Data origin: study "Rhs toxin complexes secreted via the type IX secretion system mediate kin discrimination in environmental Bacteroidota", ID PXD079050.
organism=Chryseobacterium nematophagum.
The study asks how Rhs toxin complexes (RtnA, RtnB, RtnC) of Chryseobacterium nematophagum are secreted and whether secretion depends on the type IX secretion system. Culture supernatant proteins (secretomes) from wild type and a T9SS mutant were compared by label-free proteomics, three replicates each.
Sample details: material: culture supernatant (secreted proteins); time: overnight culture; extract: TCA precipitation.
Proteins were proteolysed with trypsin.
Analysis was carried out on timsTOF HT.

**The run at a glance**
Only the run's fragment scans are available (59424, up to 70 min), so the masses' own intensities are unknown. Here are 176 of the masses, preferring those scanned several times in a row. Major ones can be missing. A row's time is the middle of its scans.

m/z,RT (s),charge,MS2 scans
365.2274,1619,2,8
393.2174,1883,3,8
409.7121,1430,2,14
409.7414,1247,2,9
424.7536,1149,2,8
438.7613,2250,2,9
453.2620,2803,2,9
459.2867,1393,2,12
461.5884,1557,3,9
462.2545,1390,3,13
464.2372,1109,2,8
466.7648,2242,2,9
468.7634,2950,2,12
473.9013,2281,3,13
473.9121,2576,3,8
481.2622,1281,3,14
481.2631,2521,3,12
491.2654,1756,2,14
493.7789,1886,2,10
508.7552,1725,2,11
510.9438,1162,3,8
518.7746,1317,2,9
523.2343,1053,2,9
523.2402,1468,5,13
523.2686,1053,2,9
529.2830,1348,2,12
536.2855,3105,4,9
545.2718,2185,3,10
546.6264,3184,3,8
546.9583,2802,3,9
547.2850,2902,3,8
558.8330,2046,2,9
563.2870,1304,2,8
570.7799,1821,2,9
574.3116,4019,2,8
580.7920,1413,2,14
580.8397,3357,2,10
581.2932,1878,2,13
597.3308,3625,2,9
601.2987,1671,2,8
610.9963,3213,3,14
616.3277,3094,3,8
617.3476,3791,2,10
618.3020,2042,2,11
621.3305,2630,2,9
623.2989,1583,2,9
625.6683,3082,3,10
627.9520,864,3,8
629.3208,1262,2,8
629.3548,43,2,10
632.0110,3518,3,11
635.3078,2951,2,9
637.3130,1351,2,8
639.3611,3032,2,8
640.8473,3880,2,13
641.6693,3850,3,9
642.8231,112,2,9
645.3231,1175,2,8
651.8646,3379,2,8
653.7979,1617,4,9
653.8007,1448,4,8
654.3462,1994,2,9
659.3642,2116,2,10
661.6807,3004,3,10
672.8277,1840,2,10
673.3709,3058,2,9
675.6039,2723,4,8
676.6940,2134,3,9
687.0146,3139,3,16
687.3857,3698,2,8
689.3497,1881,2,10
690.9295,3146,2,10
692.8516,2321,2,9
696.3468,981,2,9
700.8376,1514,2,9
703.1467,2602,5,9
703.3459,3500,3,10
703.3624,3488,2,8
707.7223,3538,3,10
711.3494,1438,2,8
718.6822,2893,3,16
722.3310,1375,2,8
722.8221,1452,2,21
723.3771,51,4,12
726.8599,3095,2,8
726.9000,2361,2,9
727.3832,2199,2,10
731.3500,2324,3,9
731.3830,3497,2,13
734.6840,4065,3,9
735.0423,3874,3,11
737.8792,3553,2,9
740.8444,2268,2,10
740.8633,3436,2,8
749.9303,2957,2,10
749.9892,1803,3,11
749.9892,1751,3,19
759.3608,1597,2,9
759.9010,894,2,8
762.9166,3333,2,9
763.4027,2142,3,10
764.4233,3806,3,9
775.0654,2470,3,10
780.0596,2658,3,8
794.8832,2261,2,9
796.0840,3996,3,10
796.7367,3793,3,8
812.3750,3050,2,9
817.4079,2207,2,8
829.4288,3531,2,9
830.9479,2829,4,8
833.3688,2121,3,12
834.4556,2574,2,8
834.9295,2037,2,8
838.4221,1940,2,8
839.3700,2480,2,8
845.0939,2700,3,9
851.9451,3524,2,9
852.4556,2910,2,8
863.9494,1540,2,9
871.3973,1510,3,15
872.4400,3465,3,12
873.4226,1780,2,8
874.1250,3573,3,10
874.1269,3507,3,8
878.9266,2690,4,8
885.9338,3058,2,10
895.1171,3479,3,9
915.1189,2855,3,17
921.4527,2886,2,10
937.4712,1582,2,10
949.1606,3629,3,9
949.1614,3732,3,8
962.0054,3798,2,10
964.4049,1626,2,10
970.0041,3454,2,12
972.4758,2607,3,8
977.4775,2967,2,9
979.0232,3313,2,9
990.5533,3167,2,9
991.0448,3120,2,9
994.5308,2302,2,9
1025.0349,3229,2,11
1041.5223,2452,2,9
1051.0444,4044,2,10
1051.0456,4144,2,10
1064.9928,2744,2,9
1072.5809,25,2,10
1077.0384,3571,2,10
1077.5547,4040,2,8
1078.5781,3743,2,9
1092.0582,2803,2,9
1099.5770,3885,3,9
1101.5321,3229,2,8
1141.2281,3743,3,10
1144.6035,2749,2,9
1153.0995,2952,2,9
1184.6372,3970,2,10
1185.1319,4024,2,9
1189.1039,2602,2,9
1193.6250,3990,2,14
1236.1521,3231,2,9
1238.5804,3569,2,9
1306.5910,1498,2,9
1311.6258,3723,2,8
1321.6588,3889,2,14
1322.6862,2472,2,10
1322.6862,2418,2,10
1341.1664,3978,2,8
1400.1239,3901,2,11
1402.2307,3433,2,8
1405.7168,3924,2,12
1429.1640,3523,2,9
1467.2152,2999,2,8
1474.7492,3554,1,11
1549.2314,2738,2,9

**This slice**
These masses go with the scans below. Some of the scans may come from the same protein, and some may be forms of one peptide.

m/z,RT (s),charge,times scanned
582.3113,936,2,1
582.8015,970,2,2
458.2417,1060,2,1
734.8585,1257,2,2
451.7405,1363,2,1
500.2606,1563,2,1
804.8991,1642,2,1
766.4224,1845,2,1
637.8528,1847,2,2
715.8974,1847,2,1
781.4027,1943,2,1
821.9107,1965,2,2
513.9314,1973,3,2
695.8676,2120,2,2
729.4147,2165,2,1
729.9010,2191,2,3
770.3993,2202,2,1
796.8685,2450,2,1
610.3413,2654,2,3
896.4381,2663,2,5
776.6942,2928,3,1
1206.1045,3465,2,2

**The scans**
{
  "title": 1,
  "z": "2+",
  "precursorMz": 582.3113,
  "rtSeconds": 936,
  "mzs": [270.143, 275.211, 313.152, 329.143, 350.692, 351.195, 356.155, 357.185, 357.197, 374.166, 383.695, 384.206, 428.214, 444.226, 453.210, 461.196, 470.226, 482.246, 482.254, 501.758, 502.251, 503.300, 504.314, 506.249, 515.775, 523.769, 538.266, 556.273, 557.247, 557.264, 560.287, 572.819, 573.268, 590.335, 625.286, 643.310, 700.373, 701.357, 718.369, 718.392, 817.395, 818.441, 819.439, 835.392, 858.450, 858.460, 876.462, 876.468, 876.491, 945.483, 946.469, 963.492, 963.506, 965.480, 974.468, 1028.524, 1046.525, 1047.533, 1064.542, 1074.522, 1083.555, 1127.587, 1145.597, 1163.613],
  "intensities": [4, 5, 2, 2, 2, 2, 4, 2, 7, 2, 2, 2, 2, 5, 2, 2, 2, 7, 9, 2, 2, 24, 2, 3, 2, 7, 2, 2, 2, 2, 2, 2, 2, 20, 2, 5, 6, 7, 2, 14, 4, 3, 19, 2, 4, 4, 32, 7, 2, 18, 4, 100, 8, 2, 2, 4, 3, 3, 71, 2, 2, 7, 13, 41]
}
Assigned peaks:
mz,ion
275.211,y2
503.300,y4
590.335,y5
718.392,y6
819.439,y7
876.462,y8
963.492,y9
482.254,y9^2+
1064.542,y10
700.373,y6-H2O
701.357,y6-NH3
350.692,y6-H2O^2+
858.450,y8-H2O
945.483,y9-H2O
946.469,y9-NH3
1046.525,y10-H2O
523.769,y10-H2O^2+
270.143,b3-H2O
428.214,b5-H2O
556.273,b6-H2O
557.264,b6-NH3
643.310,b7-H2O
1163.613,precursor
313.152,internal QSP
357.197,internal PMK
374.166,internal SGTQ
444.226,internal SPMK
1047.533,y10-H2O 13C
Plausible peptides:
1. VTSGTQSPMKK - 0.99
Source protein: Aminomethyltransferase (gcvT, A0A3M7LE30)

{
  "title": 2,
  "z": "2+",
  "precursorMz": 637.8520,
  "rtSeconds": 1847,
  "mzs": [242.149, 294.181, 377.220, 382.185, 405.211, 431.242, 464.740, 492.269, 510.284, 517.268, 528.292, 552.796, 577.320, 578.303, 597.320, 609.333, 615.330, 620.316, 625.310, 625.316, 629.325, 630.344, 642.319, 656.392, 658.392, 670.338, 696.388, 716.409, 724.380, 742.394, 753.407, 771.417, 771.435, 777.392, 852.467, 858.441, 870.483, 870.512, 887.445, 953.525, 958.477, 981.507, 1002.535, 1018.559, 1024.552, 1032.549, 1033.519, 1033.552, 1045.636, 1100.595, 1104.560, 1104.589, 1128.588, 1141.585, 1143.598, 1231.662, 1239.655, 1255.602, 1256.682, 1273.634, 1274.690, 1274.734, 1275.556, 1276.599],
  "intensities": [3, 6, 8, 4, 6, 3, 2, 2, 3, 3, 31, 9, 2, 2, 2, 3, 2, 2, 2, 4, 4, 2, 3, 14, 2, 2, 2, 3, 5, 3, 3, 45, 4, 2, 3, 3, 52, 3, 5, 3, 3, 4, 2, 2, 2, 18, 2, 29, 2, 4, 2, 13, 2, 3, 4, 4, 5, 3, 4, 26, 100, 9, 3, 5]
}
Assigned peaks:
mz,ion
294.181,y2
431.242,y3
528.292,y4
656.392,y5
771.417,y6
870.483,y7
1033.552,y8
517.268,y8^2+
1104.589,y9
552.796,y9^2+
609.333,y10^2+
242.149,b3
405.211,b4
981.507,b9
1128.588,b10
510.284,y4-H2O
753.407,y6-H2O
852.467,y7-H2O
377.220,a4
953.525,a9
1100.595,a10
629.325,precursor-NH3^2+
1274.690,precursor
382.185,internal PHF
Plausible peptides:
1. GLAYVDKPHFK - 0.99
Source protein: Aminomethyltransferase (gcvT, A0A3M7LE30)

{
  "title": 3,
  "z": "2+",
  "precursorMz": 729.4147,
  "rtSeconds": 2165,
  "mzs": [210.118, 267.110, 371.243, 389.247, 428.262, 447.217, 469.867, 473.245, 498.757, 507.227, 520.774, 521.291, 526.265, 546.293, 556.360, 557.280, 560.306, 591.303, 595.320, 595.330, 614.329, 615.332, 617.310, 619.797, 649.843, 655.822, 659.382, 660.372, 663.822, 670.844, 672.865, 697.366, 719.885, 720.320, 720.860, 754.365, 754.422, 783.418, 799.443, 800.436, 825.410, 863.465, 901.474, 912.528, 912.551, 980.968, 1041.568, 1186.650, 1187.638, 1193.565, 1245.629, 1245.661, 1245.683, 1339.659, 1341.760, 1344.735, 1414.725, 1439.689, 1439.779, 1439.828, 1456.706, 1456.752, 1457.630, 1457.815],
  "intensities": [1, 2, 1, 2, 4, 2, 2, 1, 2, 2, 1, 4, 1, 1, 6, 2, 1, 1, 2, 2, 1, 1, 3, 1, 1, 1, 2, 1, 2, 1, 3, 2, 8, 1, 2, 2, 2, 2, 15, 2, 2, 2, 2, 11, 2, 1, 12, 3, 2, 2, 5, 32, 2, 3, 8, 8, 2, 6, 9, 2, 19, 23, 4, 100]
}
Assigned peaks:
mz,ion
371.243,y3
428.262,y4
556.360,y5
799.443,y7
912.528,y8
1041.568,y9
521.291,y9^2+
1245.661,y11
1344.735,y12
672.865,y12^2+
546.293,b5
659.382,b6
1186.650,b11
614.329,y11-H2O^2+
1457.815,precursor
Plausible peptides:
1. LVGFELQDKGVPR - 0.99
Source protein: Aminomethyltransferase (gcvT, A0A3M7LE30)

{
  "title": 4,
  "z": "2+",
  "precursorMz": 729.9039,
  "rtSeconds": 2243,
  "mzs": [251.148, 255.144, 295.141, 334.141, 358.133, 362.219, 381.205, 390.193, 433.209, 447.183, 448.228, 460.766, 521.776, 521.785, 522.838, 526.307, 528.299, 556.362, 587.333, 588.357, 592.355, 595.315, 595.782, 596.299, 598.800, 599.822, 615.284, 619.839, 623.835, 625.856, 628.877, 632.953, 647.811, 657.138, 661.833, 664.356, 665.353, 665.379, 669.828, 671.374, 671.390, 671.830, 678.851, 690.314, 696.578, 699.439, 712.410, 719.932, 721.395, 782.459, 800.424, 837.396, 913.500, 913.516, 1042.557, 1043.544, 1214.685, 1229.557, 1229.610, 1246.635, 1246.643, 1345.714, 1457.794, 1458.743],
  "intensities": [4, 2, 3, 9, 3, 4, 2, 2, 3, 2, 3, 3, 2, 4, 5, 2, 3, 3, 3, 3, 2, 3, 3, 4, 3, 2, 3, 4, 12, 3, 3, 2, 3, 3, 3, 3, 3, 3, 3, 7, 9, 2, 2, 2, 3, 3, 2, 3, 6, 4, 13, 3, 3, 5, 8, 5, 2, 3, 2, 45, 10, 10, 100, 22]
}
Relative to scan 3, the neutral mass is about 0.98 Da heavier. Recurring here: that scan's y5. Moved by the same mass, divided by the ion's charge: that scan's y7 to 800.424, y8 to 913.516, y9 to 1042.557, y9^2+ to 521.776, y11 to 1246.643.
Assigned peaks:
mz,ion
556.362,y5
671.390,y6
800.424,y7
913.516,y8
1042.557,y9
521.776,y9^2+
595.315,y10^2+
1246.643,y11
623.835,y11^2+
1345.714,y12
255.144,y2-NH3
1229.610,y11-NH3
664.356,y12-H2O^2+
721.395,precursor-NH3^2+
334.141,internal GFE
433.209,internal VGFE
Plausible peptides:
1. LVGFELQ(deam)DKGVPR - 0.99
Source protein: Aminomethyltransferase (gcvT, A0A3M7LE30)

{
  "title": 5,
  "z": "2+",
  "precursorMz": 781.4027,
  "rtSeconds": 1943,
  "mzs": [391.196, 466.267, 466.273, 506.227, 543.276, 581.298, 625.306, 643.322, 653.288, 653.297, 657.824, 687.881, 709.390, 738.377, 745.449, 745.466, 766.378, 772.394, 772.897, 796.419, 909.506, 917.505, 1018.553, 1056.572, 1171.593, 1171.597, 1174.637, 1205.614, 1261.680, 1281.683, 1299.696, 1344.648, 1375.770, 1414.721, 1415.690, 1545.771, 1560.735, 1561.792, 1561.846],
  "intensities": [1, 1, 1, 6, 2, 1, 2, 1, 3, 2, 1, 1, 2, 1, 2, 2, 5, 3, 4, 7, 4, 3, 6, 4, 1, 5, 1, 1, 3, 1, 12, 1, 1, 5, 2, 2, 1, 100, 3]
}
Assigned peaks:
mz,ion
466.267,y4
581.298,y5
709.390,y6
796.419,y7
909.506,y8
1056.572,y9
1171.597,y10
1299.696,y11
1414.721,y12
391.196,b3
506.227,b4
653.297,b5
766.378,b6
1344.648,b11
1415.690,b12
1281.683,y11-H2O
772.394,precursor-H2O^2+
772.897,precursor-NH3^2+
1561.792,precursor
Plausible peptides:
1. FDKDFISKDTFAK - 0.99
Source protein: Aminomethyltransferase (gcvT, A0A3M7LE30)

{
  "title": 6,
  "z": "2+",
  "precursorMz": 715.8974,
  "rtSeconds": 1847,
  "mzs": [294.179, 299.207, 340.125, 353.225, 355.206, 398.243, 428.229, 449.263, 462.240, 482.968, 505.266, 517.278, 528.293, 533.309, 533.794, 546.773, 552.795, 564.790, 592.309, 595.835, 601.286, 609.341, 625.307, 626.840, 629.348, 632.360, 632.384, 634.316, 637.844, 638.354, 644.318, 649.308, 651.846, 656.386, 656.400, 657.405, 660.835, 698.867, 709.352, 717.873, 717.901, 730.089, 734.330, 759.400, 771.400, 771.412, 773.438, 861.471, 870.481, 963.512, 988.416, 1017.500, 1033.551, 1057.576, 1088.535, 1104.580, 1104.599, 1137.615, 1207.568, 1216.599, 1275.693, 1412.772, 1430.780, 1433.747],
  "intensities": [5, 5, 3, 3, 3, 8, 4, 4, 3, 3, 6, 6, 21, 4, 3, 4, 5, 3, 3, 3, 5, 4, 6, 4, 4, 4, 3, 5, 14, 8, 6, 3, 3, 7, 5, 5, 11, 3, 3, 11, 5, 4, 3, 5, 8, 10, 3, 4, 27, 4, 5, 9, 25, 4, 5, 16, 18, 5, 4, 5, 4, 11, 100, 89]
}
Compared with scan 2, this peptide measures about 156.09 Da heavier. Recurring here: that scan's y5, y6, y7, y8, y8^2+, y9, y9^2+ and y10^2+. Moved by the same mass: scan 2's b3 to 398.243 (b5 here), b9 to 1137.615 (b11 here).
Assigned peaks:
mz,ion
294.179,y2
528.293,y4
656.386,y5
771.412,y6
870.481,y7
1033.551,y8
517.278,y8^2+
1104.580,y9
552.795,y9^2+
609.341,y10^2+
637.844,y11^2+
398.243,b5
1137.615,b11
634.316,b12-NH3^2+
1430.780,precursor
Plausible peptides:
1. GVGLAYVDKPHFK - 0.99
Source protein: Aminomethyltransferase (gcvT, A0A3M7LE30)

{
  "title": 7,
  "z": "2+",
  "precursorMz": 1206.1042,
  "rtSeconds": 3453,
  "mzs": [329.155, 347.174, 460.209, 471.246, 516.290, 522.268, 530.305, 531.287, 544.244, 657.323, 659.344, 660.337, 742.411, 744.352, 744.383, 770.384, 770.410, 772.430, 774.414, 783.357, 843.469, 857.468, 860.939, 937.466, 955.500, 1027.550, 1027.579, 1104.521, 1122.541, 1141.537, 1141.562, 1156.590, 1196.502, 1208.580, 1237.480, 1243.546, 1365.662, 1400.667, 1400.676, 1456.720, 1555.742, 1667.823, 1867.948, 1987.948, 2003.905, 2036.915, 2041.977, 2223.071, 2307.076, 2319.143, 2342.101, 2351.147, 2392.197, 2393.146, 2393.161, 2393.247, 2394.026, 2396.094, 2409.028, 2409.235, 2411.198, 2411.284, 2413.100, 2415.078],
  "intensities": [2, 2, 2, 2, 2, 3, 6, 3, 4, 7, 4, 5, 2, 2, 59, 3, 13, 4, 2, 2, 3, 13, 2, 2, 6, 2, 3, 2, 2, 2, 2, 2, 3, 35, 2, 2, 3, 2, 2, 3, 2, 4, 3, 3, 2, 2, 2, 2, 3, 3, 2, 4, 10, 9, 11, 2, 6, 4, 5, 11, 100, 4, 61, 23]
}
Assigned peaks:
mz,ion
744.383,y7
857.468,y8
1027.579,y10
1456.720,y14
1867.948,y18
544.244,b4
657.323,b5
770.410,b6
955.500,b8
1141.562,b10
1667.823,b15
937.466,b8-H2O
742.411,a6
2411.198,precursor
471.246,internal DEII
Plausible peptides:
1. LWDEIINAGENEGIIPC(cam)GLAAR - 0.90
Source protein: Aminomethyltransferase (gcvT, A0A3M7LE30)
Further peaks fit a co-eluting peptide: GFGFIEMNDDEGQQAIEALNGR, charge 2, m/z 1206.05; its peaks: b5 522.268, y5 530.305, y6 659.344, y7 772.430, y8 843.469, y13 1400.676

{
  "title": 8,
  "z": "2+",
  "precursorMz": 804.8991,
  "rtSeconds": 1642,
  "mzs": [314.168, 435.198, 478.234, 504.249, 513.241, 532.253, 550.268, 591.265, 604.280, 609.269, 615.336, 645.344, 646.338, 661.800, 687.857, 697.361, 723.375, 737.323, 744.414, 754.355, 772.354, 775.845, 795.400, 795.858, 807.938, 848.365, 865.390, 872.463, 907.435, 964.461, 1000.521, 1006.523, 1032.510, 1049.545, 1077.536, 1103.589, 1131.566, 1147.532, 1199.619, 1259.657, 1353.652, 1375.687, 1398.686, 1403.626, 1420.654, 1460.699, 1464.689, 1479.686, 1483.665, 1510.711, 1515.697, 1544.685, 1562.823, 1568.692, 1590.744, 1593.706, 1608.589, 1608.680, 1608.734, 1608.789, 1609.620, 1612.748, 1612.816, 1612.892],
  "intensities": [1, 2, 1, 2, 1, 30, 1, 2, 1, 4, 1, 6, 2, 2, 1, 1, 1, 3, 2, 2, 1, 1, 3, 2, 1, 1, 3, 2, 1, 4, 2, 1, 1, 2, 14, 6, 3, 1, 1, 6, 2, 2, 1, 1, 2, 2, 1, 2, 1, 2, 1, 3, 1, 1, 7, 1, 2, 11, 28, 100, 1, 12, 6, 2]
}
Assigned peaks:
mz,ion
435.198,y3
532.253,y4
645.344,y5
744.414,y6
872.463,y7
1000.521,y8
1131.566,y9
1259.657,y10
687.857,y11^2+
723.375,y12^2+
478.234,b4
609.269,b5
737.323,b6
865.390,b7
964.461,b8
1077.536,b9
591.265,b5-H2O
848.365,b7-NH3
1049.545,a9
1608.789,precursor
Plausible peptides:
1. YADKMQQVIPC(cam)QK - 0.99
Source protein: Periplasmic heavy metal sensor (D1631_03330, A0A3M7TC51)

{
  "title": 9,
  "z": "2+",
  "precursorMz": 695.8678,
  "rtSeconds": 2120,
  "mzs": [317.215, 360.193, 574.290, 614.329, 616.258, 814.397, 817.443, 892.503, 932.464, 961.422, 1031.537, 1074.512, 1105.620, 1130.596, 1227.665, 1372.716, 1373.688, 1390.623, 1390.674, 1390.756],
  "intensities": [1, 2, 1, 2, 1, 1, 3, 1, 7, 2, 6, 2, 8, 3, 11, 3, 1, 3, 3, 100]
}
Assigned peaks:
mz,ion
317.215,y3
817.443,y8
932.464,y9
1031.537,y10
1130.596,y11
1227.665,y12
614.329,y12^2+
360.193,b3
574.290,b5
961.422,b9
1074.512,b10
Plausible peptides:
1. YPVVDSEGNIIGK - 0.99
Source protein: Aminomethyltransferase (gcvT, A0A3M7LE30)

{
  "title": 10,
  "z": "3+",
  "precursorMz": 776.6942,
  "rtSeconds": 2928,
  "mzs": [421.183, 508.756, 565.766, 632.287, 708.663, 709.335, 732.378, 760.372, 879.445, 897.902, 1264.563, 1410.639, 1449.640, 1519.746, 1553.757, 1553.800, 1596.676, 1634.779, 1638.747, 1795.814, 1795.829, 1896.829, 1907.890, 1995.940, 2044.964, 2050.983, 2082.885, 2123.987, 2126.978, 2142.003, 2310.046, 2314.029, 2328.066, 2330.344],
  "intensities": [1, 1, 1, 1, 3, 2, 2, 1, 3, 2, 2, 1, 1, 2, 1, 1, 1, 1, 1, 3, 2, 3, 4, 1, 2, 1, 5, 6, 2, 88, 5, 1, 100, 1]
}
Assigned peaks: none
Plausible peptides: no peptide assigned

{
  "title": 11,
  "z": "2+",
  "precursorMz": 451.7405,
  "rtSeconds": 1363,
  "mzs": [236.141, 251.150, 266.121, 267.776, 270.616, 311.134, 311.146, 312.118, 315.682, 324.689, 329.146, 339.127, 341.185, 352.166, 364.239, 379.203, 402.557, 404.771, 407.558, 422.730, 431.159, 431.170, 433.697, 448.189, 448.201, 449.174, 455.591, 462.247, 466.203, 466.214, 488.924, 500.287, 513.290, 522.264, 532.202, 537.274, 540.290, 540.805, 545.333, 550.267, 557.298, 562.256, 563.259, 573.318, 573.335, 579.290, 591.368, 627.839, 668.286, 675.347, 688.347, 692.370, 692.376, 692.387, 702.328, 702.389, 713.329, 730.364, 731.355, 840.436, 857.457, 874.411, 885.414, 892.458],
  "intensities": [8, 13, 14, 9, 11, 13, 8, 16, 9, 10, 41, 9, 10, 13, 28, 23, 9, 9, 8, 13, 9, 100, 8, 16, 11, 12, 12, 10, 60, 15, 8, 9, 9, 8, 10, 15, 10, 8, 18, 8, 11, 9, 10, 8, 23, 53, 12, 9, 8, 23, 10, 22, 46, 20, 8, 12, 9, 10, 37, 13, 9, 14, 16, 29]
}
Assigned peaks: none
Plausible peptides: no reliable match

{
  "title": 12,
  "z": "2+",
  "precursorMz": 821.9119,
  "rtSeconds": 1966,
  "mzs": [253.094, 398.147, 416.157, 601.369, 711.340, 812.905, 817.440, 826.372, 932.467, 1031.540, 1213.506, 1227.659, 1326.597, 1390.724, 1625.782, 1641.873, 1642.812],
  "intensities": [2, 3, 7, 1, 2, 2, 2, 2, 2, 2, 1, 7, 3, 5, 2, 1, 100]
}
Compared with scan 9, this peptide measures about 252.09 Da heavier. Shared peaks include scan 9's y8, y9, y10 and y12. Moved by the same mass: that scan's b5 to 826.372 (b7 here), b9 to 1213.506 (b11 here), b10 to 1326.597 (b12 here).
Assigned peaks:
mz,ion
601.369,y6
817.440,y8
932.467,y9
1031.540,y10
1227.659,y12
1390.724,y13
253.094,b2
416.157,b3
711.340,b6
826.372,b7
1213.506,b11
1326.597,b12
398.147,b3-H2O
812.905,precursor-H2O^2+
1642.812,precursor
Plausible peptides:
1. HDYPVVDSEGNIIGK - 0.99
Source protein: Aminomethyltransferase (gcvT, A0A3M7LE30)

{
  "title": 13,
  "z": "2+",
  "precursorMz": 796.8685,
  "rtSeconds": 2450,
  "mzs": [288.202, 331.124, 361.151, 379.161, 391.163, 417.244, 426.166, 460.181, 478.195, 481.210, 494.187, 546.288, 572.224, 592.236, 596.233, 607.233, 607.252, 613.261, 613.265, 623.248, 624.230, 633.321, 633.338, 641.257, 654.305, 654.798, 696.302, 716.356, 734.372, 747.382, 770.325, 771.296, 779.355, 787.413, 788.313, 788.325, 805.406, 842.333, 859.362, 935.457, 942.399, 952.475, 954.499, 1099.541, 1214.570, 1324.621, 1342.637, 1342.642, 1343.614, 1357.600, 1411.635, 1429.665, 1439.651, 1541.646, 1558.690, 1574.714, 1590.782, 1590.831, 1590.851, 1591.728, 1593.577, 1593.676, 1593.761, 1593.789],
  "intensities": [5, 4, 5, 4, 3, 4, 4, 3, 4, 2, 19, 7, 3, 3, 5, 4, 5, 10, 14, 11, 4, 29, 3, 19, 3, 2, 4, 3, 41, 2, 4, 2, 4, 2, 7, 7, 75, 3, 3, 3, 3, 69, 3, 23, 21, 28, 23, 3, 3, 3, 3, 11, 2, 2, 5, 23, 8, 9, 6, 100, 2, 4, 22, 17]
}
Assigned peaks:
mz,ion
288.202,y2
417.244,y3
546.288,y4
633.321,y5
734.372,y6
805.406,y7
952.475,y8
1099.541,y9
1214.570,y10
1342.637,y11
1429.665,y12
379.161,b3
494.187,b4
641.257,b5
788.325,b6
859.362,b7
716.356,y6-H2O
1324.621,y11-H2O
361.151,b3-H2O
623.248,b5-H2O
624.230,b5-NH3
771.296,b6-NH3
842.333,b7-NH3
942.399,b8-H2O
613.261,a5
331.124,internal SQD
391.163,internal QDF
478.195,internal SQDF
481.210,internal DFFA
Plausible peptides:
1. YSQDFFATSEELR - 0.99
Source protein: Imm33-like domain-containing protein (D1632_08795, A0A3M7LDY5)

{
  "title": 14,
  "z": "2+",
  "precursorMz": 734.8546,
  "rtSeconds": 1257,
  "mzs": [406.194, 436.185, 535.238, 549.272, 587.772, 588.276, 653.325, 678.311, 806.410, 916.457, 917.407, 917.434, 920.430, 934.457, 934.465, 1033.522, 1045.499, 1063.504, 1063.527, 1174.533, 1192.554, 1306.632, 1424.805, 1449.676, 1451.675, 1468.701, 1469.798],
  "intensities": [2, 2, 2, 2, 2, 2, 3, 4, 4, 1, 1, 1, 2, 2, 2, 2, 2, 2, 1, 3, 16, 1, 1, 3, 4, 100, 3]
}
Assigned peaks:
mz,ion
436.185,y3
549.272,y4
678.311,y5
806.410,y6
934.465,y7
1063.504,y8
1192.554,y9
653.325,y10^2+
406.194,b3
535.238,b4
920.430,b7
1033.522,b8
916.457,y7-H2O
917.434,y7-NH3
1045.499,y8-H2O
1174.533,y9-H2O
587.772,y9-H2O^2+
588.276,b9-H2O^2+
1468.701,precursor
Plausible peptides:
1. YIEEQKEIC(cam)EK - 0.99
Source protein: Imm33-like domain-containing protein (D1632_08795, A0A3M7LDY5)

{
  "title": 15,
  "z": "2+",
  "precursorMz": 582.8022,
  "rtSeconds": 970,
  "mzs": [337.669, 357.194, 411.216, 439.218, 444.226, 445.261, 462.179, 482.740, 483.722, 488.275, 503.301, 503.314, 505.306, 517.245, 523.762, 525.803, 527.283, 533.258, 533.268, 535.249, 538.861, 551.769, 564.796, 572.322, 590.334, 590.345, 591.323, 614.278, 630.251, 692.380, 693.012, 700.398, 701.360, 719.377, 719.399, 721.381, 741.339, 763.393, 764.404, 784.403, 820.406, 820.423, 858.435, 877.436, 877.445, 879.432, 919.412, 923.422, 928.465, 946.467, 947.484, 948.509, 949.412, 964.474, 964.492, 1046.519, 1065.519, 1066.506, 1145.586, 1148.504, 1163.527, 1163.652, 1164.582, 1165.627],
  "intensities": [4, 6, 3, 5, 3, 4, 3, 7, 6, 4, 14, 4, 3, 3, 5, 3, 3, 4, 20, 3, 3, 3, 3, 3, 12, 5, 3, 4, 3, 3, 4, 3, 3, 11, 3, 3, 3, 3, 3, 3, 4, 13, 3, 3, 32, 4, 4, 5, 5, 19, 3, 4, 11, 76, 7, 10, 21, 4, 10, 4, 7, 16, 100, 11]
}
Against scan 1, this peptide measures about 0.98 Da heavier. The peaks in common include scan 1's y4 and y5. Moved by the same mass, divided by the ion's charge: that scan's y6 to 719.377, y7 to 820.423, y8 to 877.445, y9 to 964.474, y9^2+ to 482.740.
Assigned peaks:
mz,ion
503.301,y4
590.334,y5
719.377,y6
820.423,y7
877.445,y8
964.474,y9
482.740,y9^2+
1065.519,y10
533.268,y10^2+
572.322,y5-H2O
701.360,y6-H2O
946.467,y9-H2O
741.339,b8-H2O
357.194,internal PMK
444.226,internal SPMK
Plausible peptides:
1. VTSGTQ(deam)SPMKK - 0.99
Source protein: Aminomethyltransferase (gcvT, A0A3M7LE30)

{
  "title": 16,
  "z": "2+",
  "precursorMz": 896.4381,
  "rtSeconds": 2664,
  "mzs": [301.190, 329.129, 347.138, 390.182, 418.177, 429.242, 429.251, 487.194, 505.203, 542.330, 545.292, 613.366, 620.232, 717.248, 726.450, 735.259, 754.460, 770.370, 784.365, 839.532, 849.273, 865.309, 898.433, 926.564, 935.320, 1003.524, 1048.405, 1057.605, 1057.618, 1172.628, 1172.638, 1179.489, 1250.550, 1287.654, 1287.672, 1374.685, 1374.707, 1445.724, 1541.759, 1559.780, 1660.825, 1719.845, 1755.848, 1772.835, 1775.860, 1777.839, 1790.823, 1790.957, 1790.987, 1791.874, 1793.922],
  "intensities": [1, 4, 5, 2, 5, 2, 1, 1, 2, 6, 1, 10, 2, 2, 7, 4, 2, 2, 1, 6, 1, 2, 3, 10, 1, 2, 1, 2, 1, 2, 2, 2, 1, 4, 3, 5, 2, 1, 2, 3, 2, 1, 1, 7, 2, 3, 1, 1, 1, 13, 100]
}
Assigned peaks:
mz,ion
301.190,y3
429.242,y4
542.330,y5
613.366,y6
726.450,y7
839.532,y8
926.564,y9
1057.605,y10
1172.638,y11
1287.654,y12
1374.685,y13
1445.724,y14
1559.780,y15
1660.825,y16
347.138,b3
418.177,b4
505.203,b5
620.232,b6
735.259,b7
1179.489,b11
1250.550,b12
1541.759,y15-H2O
329.129,b3-H2O
487.194,b5-H2O
717.248,b7-H2O
849.273,b8-NH3
935.320,b9-H2O
1048.405,b10-H2O
390.182,a4
Plausible peptides:
1. MTNASDDMSLLAIQGPK - 0.99
Source protein: Aminomethyltransferase (gcvT, A0A3M7LE30)

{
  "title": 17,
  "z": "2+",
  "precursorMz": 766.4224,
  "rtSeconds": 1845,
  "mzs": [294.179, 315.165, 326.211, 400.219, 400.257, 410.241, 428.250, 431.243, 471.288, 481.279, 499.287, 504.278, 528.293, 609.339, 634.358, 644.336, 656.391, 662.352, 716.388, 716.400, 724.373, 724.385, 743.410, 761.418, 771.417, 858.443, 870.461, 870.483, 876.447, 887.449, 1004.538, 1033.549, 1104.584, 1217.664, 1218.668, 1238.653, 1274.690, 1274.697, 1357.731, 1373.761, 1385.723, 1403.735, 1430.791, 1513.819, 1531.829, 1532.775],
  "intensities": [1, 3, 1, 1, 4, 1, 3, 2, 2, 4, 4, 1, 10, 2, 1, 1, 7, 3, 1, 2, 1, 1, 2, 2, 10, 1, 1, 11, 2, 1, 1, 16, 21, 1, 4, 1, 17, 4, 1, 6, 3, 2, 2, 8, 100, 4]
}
Compared with scan 6, the neutral mass is about 101.05 Da heavier. Shared peaks include scan 6's y2, y4, y5, y6, y7, y8, y9 and y10^2+. Moved by the same mass: that scan's b5 to 499.287 (b6 here), b11 to 1238.653 (b12 here).
Assigned peaks:
mz,ion
294.179,y2
431.243,y3
528.293,y4
656.391,y5
771.417,y6
870.483,y7
1033.549,y8
1104.584,y9
1217.664,y10
609.339,y10^2+
1274.690,y11
1373.761,y12
1430.791,y13
315.165,b4
428.250,b5
499.287,b6
662.352,b7
761.418,b8
876.447,b9
1004.538,b10
1238.653,b12
1385.723,b13
410.241,b5-H2O
481.279,b6-H2O
644.336,b7-H2O
743.410,b8-H2O
858.443,b9-H2O
400.257,a5
634.358,a7
1357.731,a13
1531.829,precursor
Plausible peptides:
1. TGVGLAYVDKPHFK - 0.99
Source protein: Aminomethyltransferase (gcvT, A0A3M7LE30)

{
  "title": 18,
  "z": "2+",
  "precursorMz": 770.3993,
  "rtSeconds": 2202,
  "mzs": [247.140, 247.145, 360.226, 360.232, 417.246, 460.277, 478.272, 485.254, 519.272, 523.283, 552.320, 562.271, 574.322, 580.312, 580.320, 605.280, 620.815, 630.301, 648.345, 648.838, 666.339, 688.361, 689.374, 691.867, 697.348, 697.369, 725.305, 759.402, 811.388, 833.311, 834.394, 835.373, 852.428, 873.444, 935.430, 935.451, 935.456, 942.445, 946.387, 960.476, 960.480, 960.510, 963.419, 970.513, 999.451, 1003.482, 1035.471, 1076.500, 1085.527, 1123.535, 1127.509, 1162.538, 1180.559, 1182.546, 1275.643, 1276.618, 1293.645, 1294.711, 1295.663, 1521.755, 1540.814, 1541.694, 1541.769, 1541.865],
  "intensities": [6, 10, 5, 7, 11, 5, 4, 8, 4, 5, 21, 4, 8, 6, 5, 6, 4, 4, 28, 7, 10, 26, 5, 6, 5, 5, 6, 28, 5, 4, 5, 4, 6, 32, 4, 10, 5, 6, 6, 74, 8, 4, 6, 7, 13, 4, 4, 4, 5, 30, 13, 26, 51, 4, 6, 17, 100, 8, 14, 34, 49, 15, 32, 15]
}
Assigned peaks:
mz,ion
460.277,y4
574.322,y5
688.361,y6
759.402,y7
873.444,y8
960.476,y9
1123.535,y10
562.271,y10^2+
1180.559,y11
1293.645,y12
247.145,b2
360.226,b3
417.246,b4
580.312,b5
852.428,b8
1162.538,y11-H2O
1275.643,y12-H2O
1276.618,y12-NH3
552.320,a5
Plausible peptides:
1. FVLGYSNANNEIAK - 0.99
Source protein: Uncharacterized protein (D1632_12285, A0A3M7L6P7)

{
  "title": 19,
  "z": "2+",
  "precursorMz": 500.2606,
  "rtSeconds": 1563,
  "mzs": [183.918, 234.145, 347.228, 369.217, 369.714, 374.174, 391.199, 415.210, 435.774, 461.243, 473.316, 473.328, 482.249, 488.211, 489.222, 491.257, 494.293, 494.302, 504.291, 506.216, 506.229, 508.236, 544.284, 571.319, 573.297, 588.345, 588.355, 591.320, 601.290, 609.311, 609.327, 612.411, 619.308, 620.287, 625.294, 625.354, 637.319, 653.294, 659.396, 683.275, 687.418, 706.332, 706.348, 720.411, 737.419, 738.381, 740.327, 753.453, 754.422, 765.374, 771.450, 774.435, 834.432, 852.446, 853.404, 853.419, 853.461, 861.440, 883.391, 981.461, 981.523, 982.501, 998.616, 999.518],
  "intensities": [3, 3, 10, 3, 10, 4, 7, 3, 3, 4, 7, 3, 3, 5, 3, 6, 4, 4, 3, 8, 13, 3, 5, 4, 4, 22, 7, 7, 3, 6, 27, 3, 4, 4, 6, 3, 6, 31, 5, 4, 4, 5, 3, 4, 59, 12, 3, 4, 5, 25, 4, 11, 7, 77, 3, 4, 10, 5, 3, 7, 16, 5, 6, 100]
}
Compared with scan 5, this peptide measures about 562.28 Da lighter. Recurring here: scan 5's b3, b4 and b5. Shifted by that mass: scan 5's b12 to 853.404 (b7 here), y8 to 347.228 (y3 here), y10 to 609.327 (y5 here), y11 to 737.419 (y6 here), y12 to 852.446 (y7 here).
Assigned peaks:
mz,ion
234.145,y2
347.228,y3
494.302,y4
609.327,y5
737.419,y6
369.217,y6^2+
852.446,y7
391.199,b3
506.229,b4
653.294,b5
853.404,b7
591.320,y5-H2O
834.432,y7-H2O
374.174,b3-NH3
488.211,b4-H2O
491.257,precursor-H2O^2+
999.518,precursor
Plausible peptides:
1. FDKDFISK - 0.99
Source protein: Aminomethyltransferase (gcvT, A0A3M7LE30)

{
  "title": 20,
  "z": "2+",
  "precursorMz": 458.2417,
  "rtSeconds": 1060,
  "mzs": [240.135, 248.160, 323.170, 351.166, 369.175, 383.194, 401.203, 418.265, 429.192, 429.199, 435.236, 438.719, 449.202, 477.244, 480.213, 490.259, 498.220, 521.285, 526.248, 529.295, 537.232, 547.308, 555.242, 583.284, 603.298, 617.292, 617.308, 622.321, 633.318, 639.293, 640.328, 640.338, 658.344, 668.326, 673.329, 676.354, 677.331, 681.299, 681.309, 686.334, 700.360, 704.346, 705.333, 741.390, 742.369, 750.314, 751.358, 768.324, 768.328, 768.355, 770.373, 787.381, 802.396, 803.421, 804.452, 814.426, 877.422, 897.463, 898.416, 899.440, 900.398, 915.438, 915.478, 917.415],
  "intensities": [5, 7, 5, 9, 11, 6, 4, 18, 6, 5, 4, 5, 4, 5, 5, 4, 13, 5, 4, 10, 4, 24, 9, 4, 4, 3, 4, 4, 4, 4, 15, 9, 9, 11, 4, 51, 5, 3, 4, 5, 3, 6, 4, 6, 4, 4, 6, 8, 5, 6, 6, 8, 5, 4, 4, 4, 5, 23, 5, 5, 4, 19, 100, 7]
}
Assigned peaks:
mz,ion
248.160,y2
418.265,y4
547.308,y5
676.354,y6
804.452,y7
240.135,b2
369.175,b3
498.220,b4
555.242,b5
668.326,b6
529.295,y5-H2O
658.344,y6-H2O
351.166,b3-H2O
480.213,b4-H2O
537.232,b5-H2O
751.358,b7-H2O
640.328,a6
915.478,precursor
401.203,internal EGIT
429.199,internal EEGI
Plausible peptides:
1. (pyro)-QKEEGITK - 0.99
Source protein: Aminomethyltransferase (gcvT, A0A3M7LE30)

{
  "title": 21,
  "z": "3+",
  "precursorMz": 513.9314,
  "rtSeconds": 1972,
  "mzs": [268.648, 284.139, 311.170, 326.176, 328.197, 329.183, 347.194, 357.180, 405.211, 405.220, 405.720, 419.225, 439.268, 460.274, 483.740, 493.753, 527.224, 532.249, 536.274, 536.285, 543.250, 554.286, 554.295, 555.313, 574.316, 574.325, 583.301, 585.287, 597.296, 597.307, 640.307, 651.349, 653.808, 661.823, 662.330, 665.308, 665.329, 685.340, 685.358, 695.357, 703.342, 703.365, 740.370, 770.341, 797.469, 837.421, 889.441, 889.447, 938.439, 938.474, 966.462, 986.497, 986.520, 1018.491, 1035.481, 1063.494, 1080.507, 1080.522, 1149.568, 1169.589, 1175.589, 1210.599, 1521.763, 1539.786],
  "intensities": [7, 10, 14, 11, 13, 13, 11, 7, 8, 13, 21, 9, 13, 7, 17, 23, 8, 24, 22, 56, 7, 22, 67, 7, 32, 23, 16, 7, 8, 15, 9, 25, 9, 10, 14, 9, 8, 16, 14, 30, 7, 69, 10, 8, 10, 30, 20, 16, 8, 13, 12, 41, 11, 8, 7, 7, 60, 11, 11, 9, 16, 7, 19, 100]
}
Assigned peaks:
mz,ion
460.274,y4
574.316,y5
966.462,b9
1080.507,b10
1063.494,b10-NH3
938.474,a9
1539.786,precursor
Plausible peptides:
1. FVLGYSNANNEIAK - 0.55
2. other - 0.45
Source protein: Uncharacterized protein (D1632_12285, A0A3M7L6P7), if the peptide is right

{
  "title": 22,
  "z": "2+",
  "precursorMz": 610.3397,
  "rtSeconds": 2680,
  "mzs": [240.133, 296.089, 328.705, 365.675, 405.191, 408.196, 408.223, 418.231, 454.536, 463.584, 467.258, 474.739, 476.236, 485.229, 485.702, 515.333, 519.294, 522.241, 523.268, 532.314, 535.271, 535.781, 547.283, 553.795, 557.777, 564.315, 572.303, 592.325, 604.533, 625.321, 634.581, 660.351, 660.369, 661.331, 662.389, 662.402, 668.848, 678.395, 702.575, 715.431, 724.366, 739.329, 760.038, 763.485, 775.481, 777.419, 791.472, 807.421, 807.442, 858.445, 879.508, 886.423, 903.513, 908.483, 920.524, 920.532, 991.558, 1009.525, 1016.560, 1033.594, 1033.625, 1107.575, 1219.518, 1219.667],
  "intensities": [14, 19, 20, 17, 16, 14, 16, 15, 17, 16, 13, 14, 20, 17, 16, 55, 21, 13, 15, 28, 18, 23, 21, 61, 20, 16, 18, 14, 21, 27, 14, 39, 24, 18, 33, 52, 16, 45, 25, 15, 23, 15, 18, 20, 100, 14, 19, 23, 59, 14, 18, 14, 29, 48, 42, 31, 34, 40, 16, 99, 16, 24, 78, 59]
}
Assigned peaks:
mz,ion
547.283,y5
660.369,y6
807.442,y7
908.483,y8
1009.525,y9
553.795,y10^2+
1219.667,precursor
Plausible peptides:
1. LPTTFISIDGR - 0.85
2. other - 0.15
Source protein: Peptidylprolyl isomerase (D1632_14250, A0A3M7L9P6)

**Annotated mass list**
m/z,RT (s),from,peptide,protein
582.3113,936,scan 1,VTSGTQSPMKK,gcvT
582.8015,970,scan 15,VTSGTQ(deam)SPMKK,gcvT
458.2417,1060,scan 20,(pyro)-QKEEGITK,gcvT
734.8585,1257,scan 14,YIEEQKEIC(cam)EK,Imm33-like domain-containing protein (A0A3M7LDY5)
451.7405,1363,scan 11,unknown,-
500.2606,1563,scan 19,FDKDFISK,gcvT
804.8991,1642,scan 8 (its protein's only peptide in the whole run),YADKMQQVIPC(cam)QK,Periplasmic heavy metal sensor (A0A3M7TC51) (rests on one peptide)
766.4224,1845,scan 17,TGVGLAYVDKPHFK,gcvT
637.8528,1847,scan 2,GLAYVDKPHFK,gcvT
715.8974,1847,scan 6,GVGLAYVDKPHFK,gcvT
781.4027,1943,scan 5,FDKDFISKDTFAK,gcvT
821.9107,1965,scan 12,HDYPVVDSEGNIIGK,gcvT
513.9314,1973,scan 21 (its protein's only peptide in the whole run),FVLGYSNANNEIAK (uncertain),"Uncharacterized protein (A0A3M7L6P7), if the peptide is right (rests on one peptide)"
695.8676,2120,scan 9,YPVVDSEGNIIGK,gcvT
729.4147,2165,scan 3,LVGFELQDKGVPR,gcvT
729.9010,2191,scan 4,LVGFELQ(deam)DKGVPR,gcvT
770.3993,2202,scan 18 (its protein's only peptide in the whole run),FVLGYSNANNEIAK,Uncharacterized protein (A0A3M7L6P7) (rests on one peptide)
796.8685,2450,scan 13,YSQDFFATSEELR,Imm33-like domain-containing protein (A0A3M7LDY5)
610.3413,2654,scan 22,LPTTFISIDGR,Peptidylprolyl isomerase (A0A3M7L9P6)
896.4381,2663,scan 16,MTNASDDMSLLAIQGPK,gcvT
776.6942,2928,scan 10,unknown,-
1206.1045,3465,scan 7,LWDEIINAGENEGIIPC(cam)GLAAR,gcvT

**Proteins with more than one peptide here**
- Scans 1, 2, 3, 4, 5, 6, 7, 9, 12, 15, 16, 17, 19 and 20: 12 peptides of Aminomethyltransferase (gcvT, A0A3M7LE30). These scans cover residues 133-149, 206-227, 260-280 and 282-334 of its 358 residues.
- Scans 13 and 14: 2 peptides of Imm33-like domain-containing protein (D1632_08795, A0A3M7LDY5). These scans cover residues 5-28 of its 121 residues.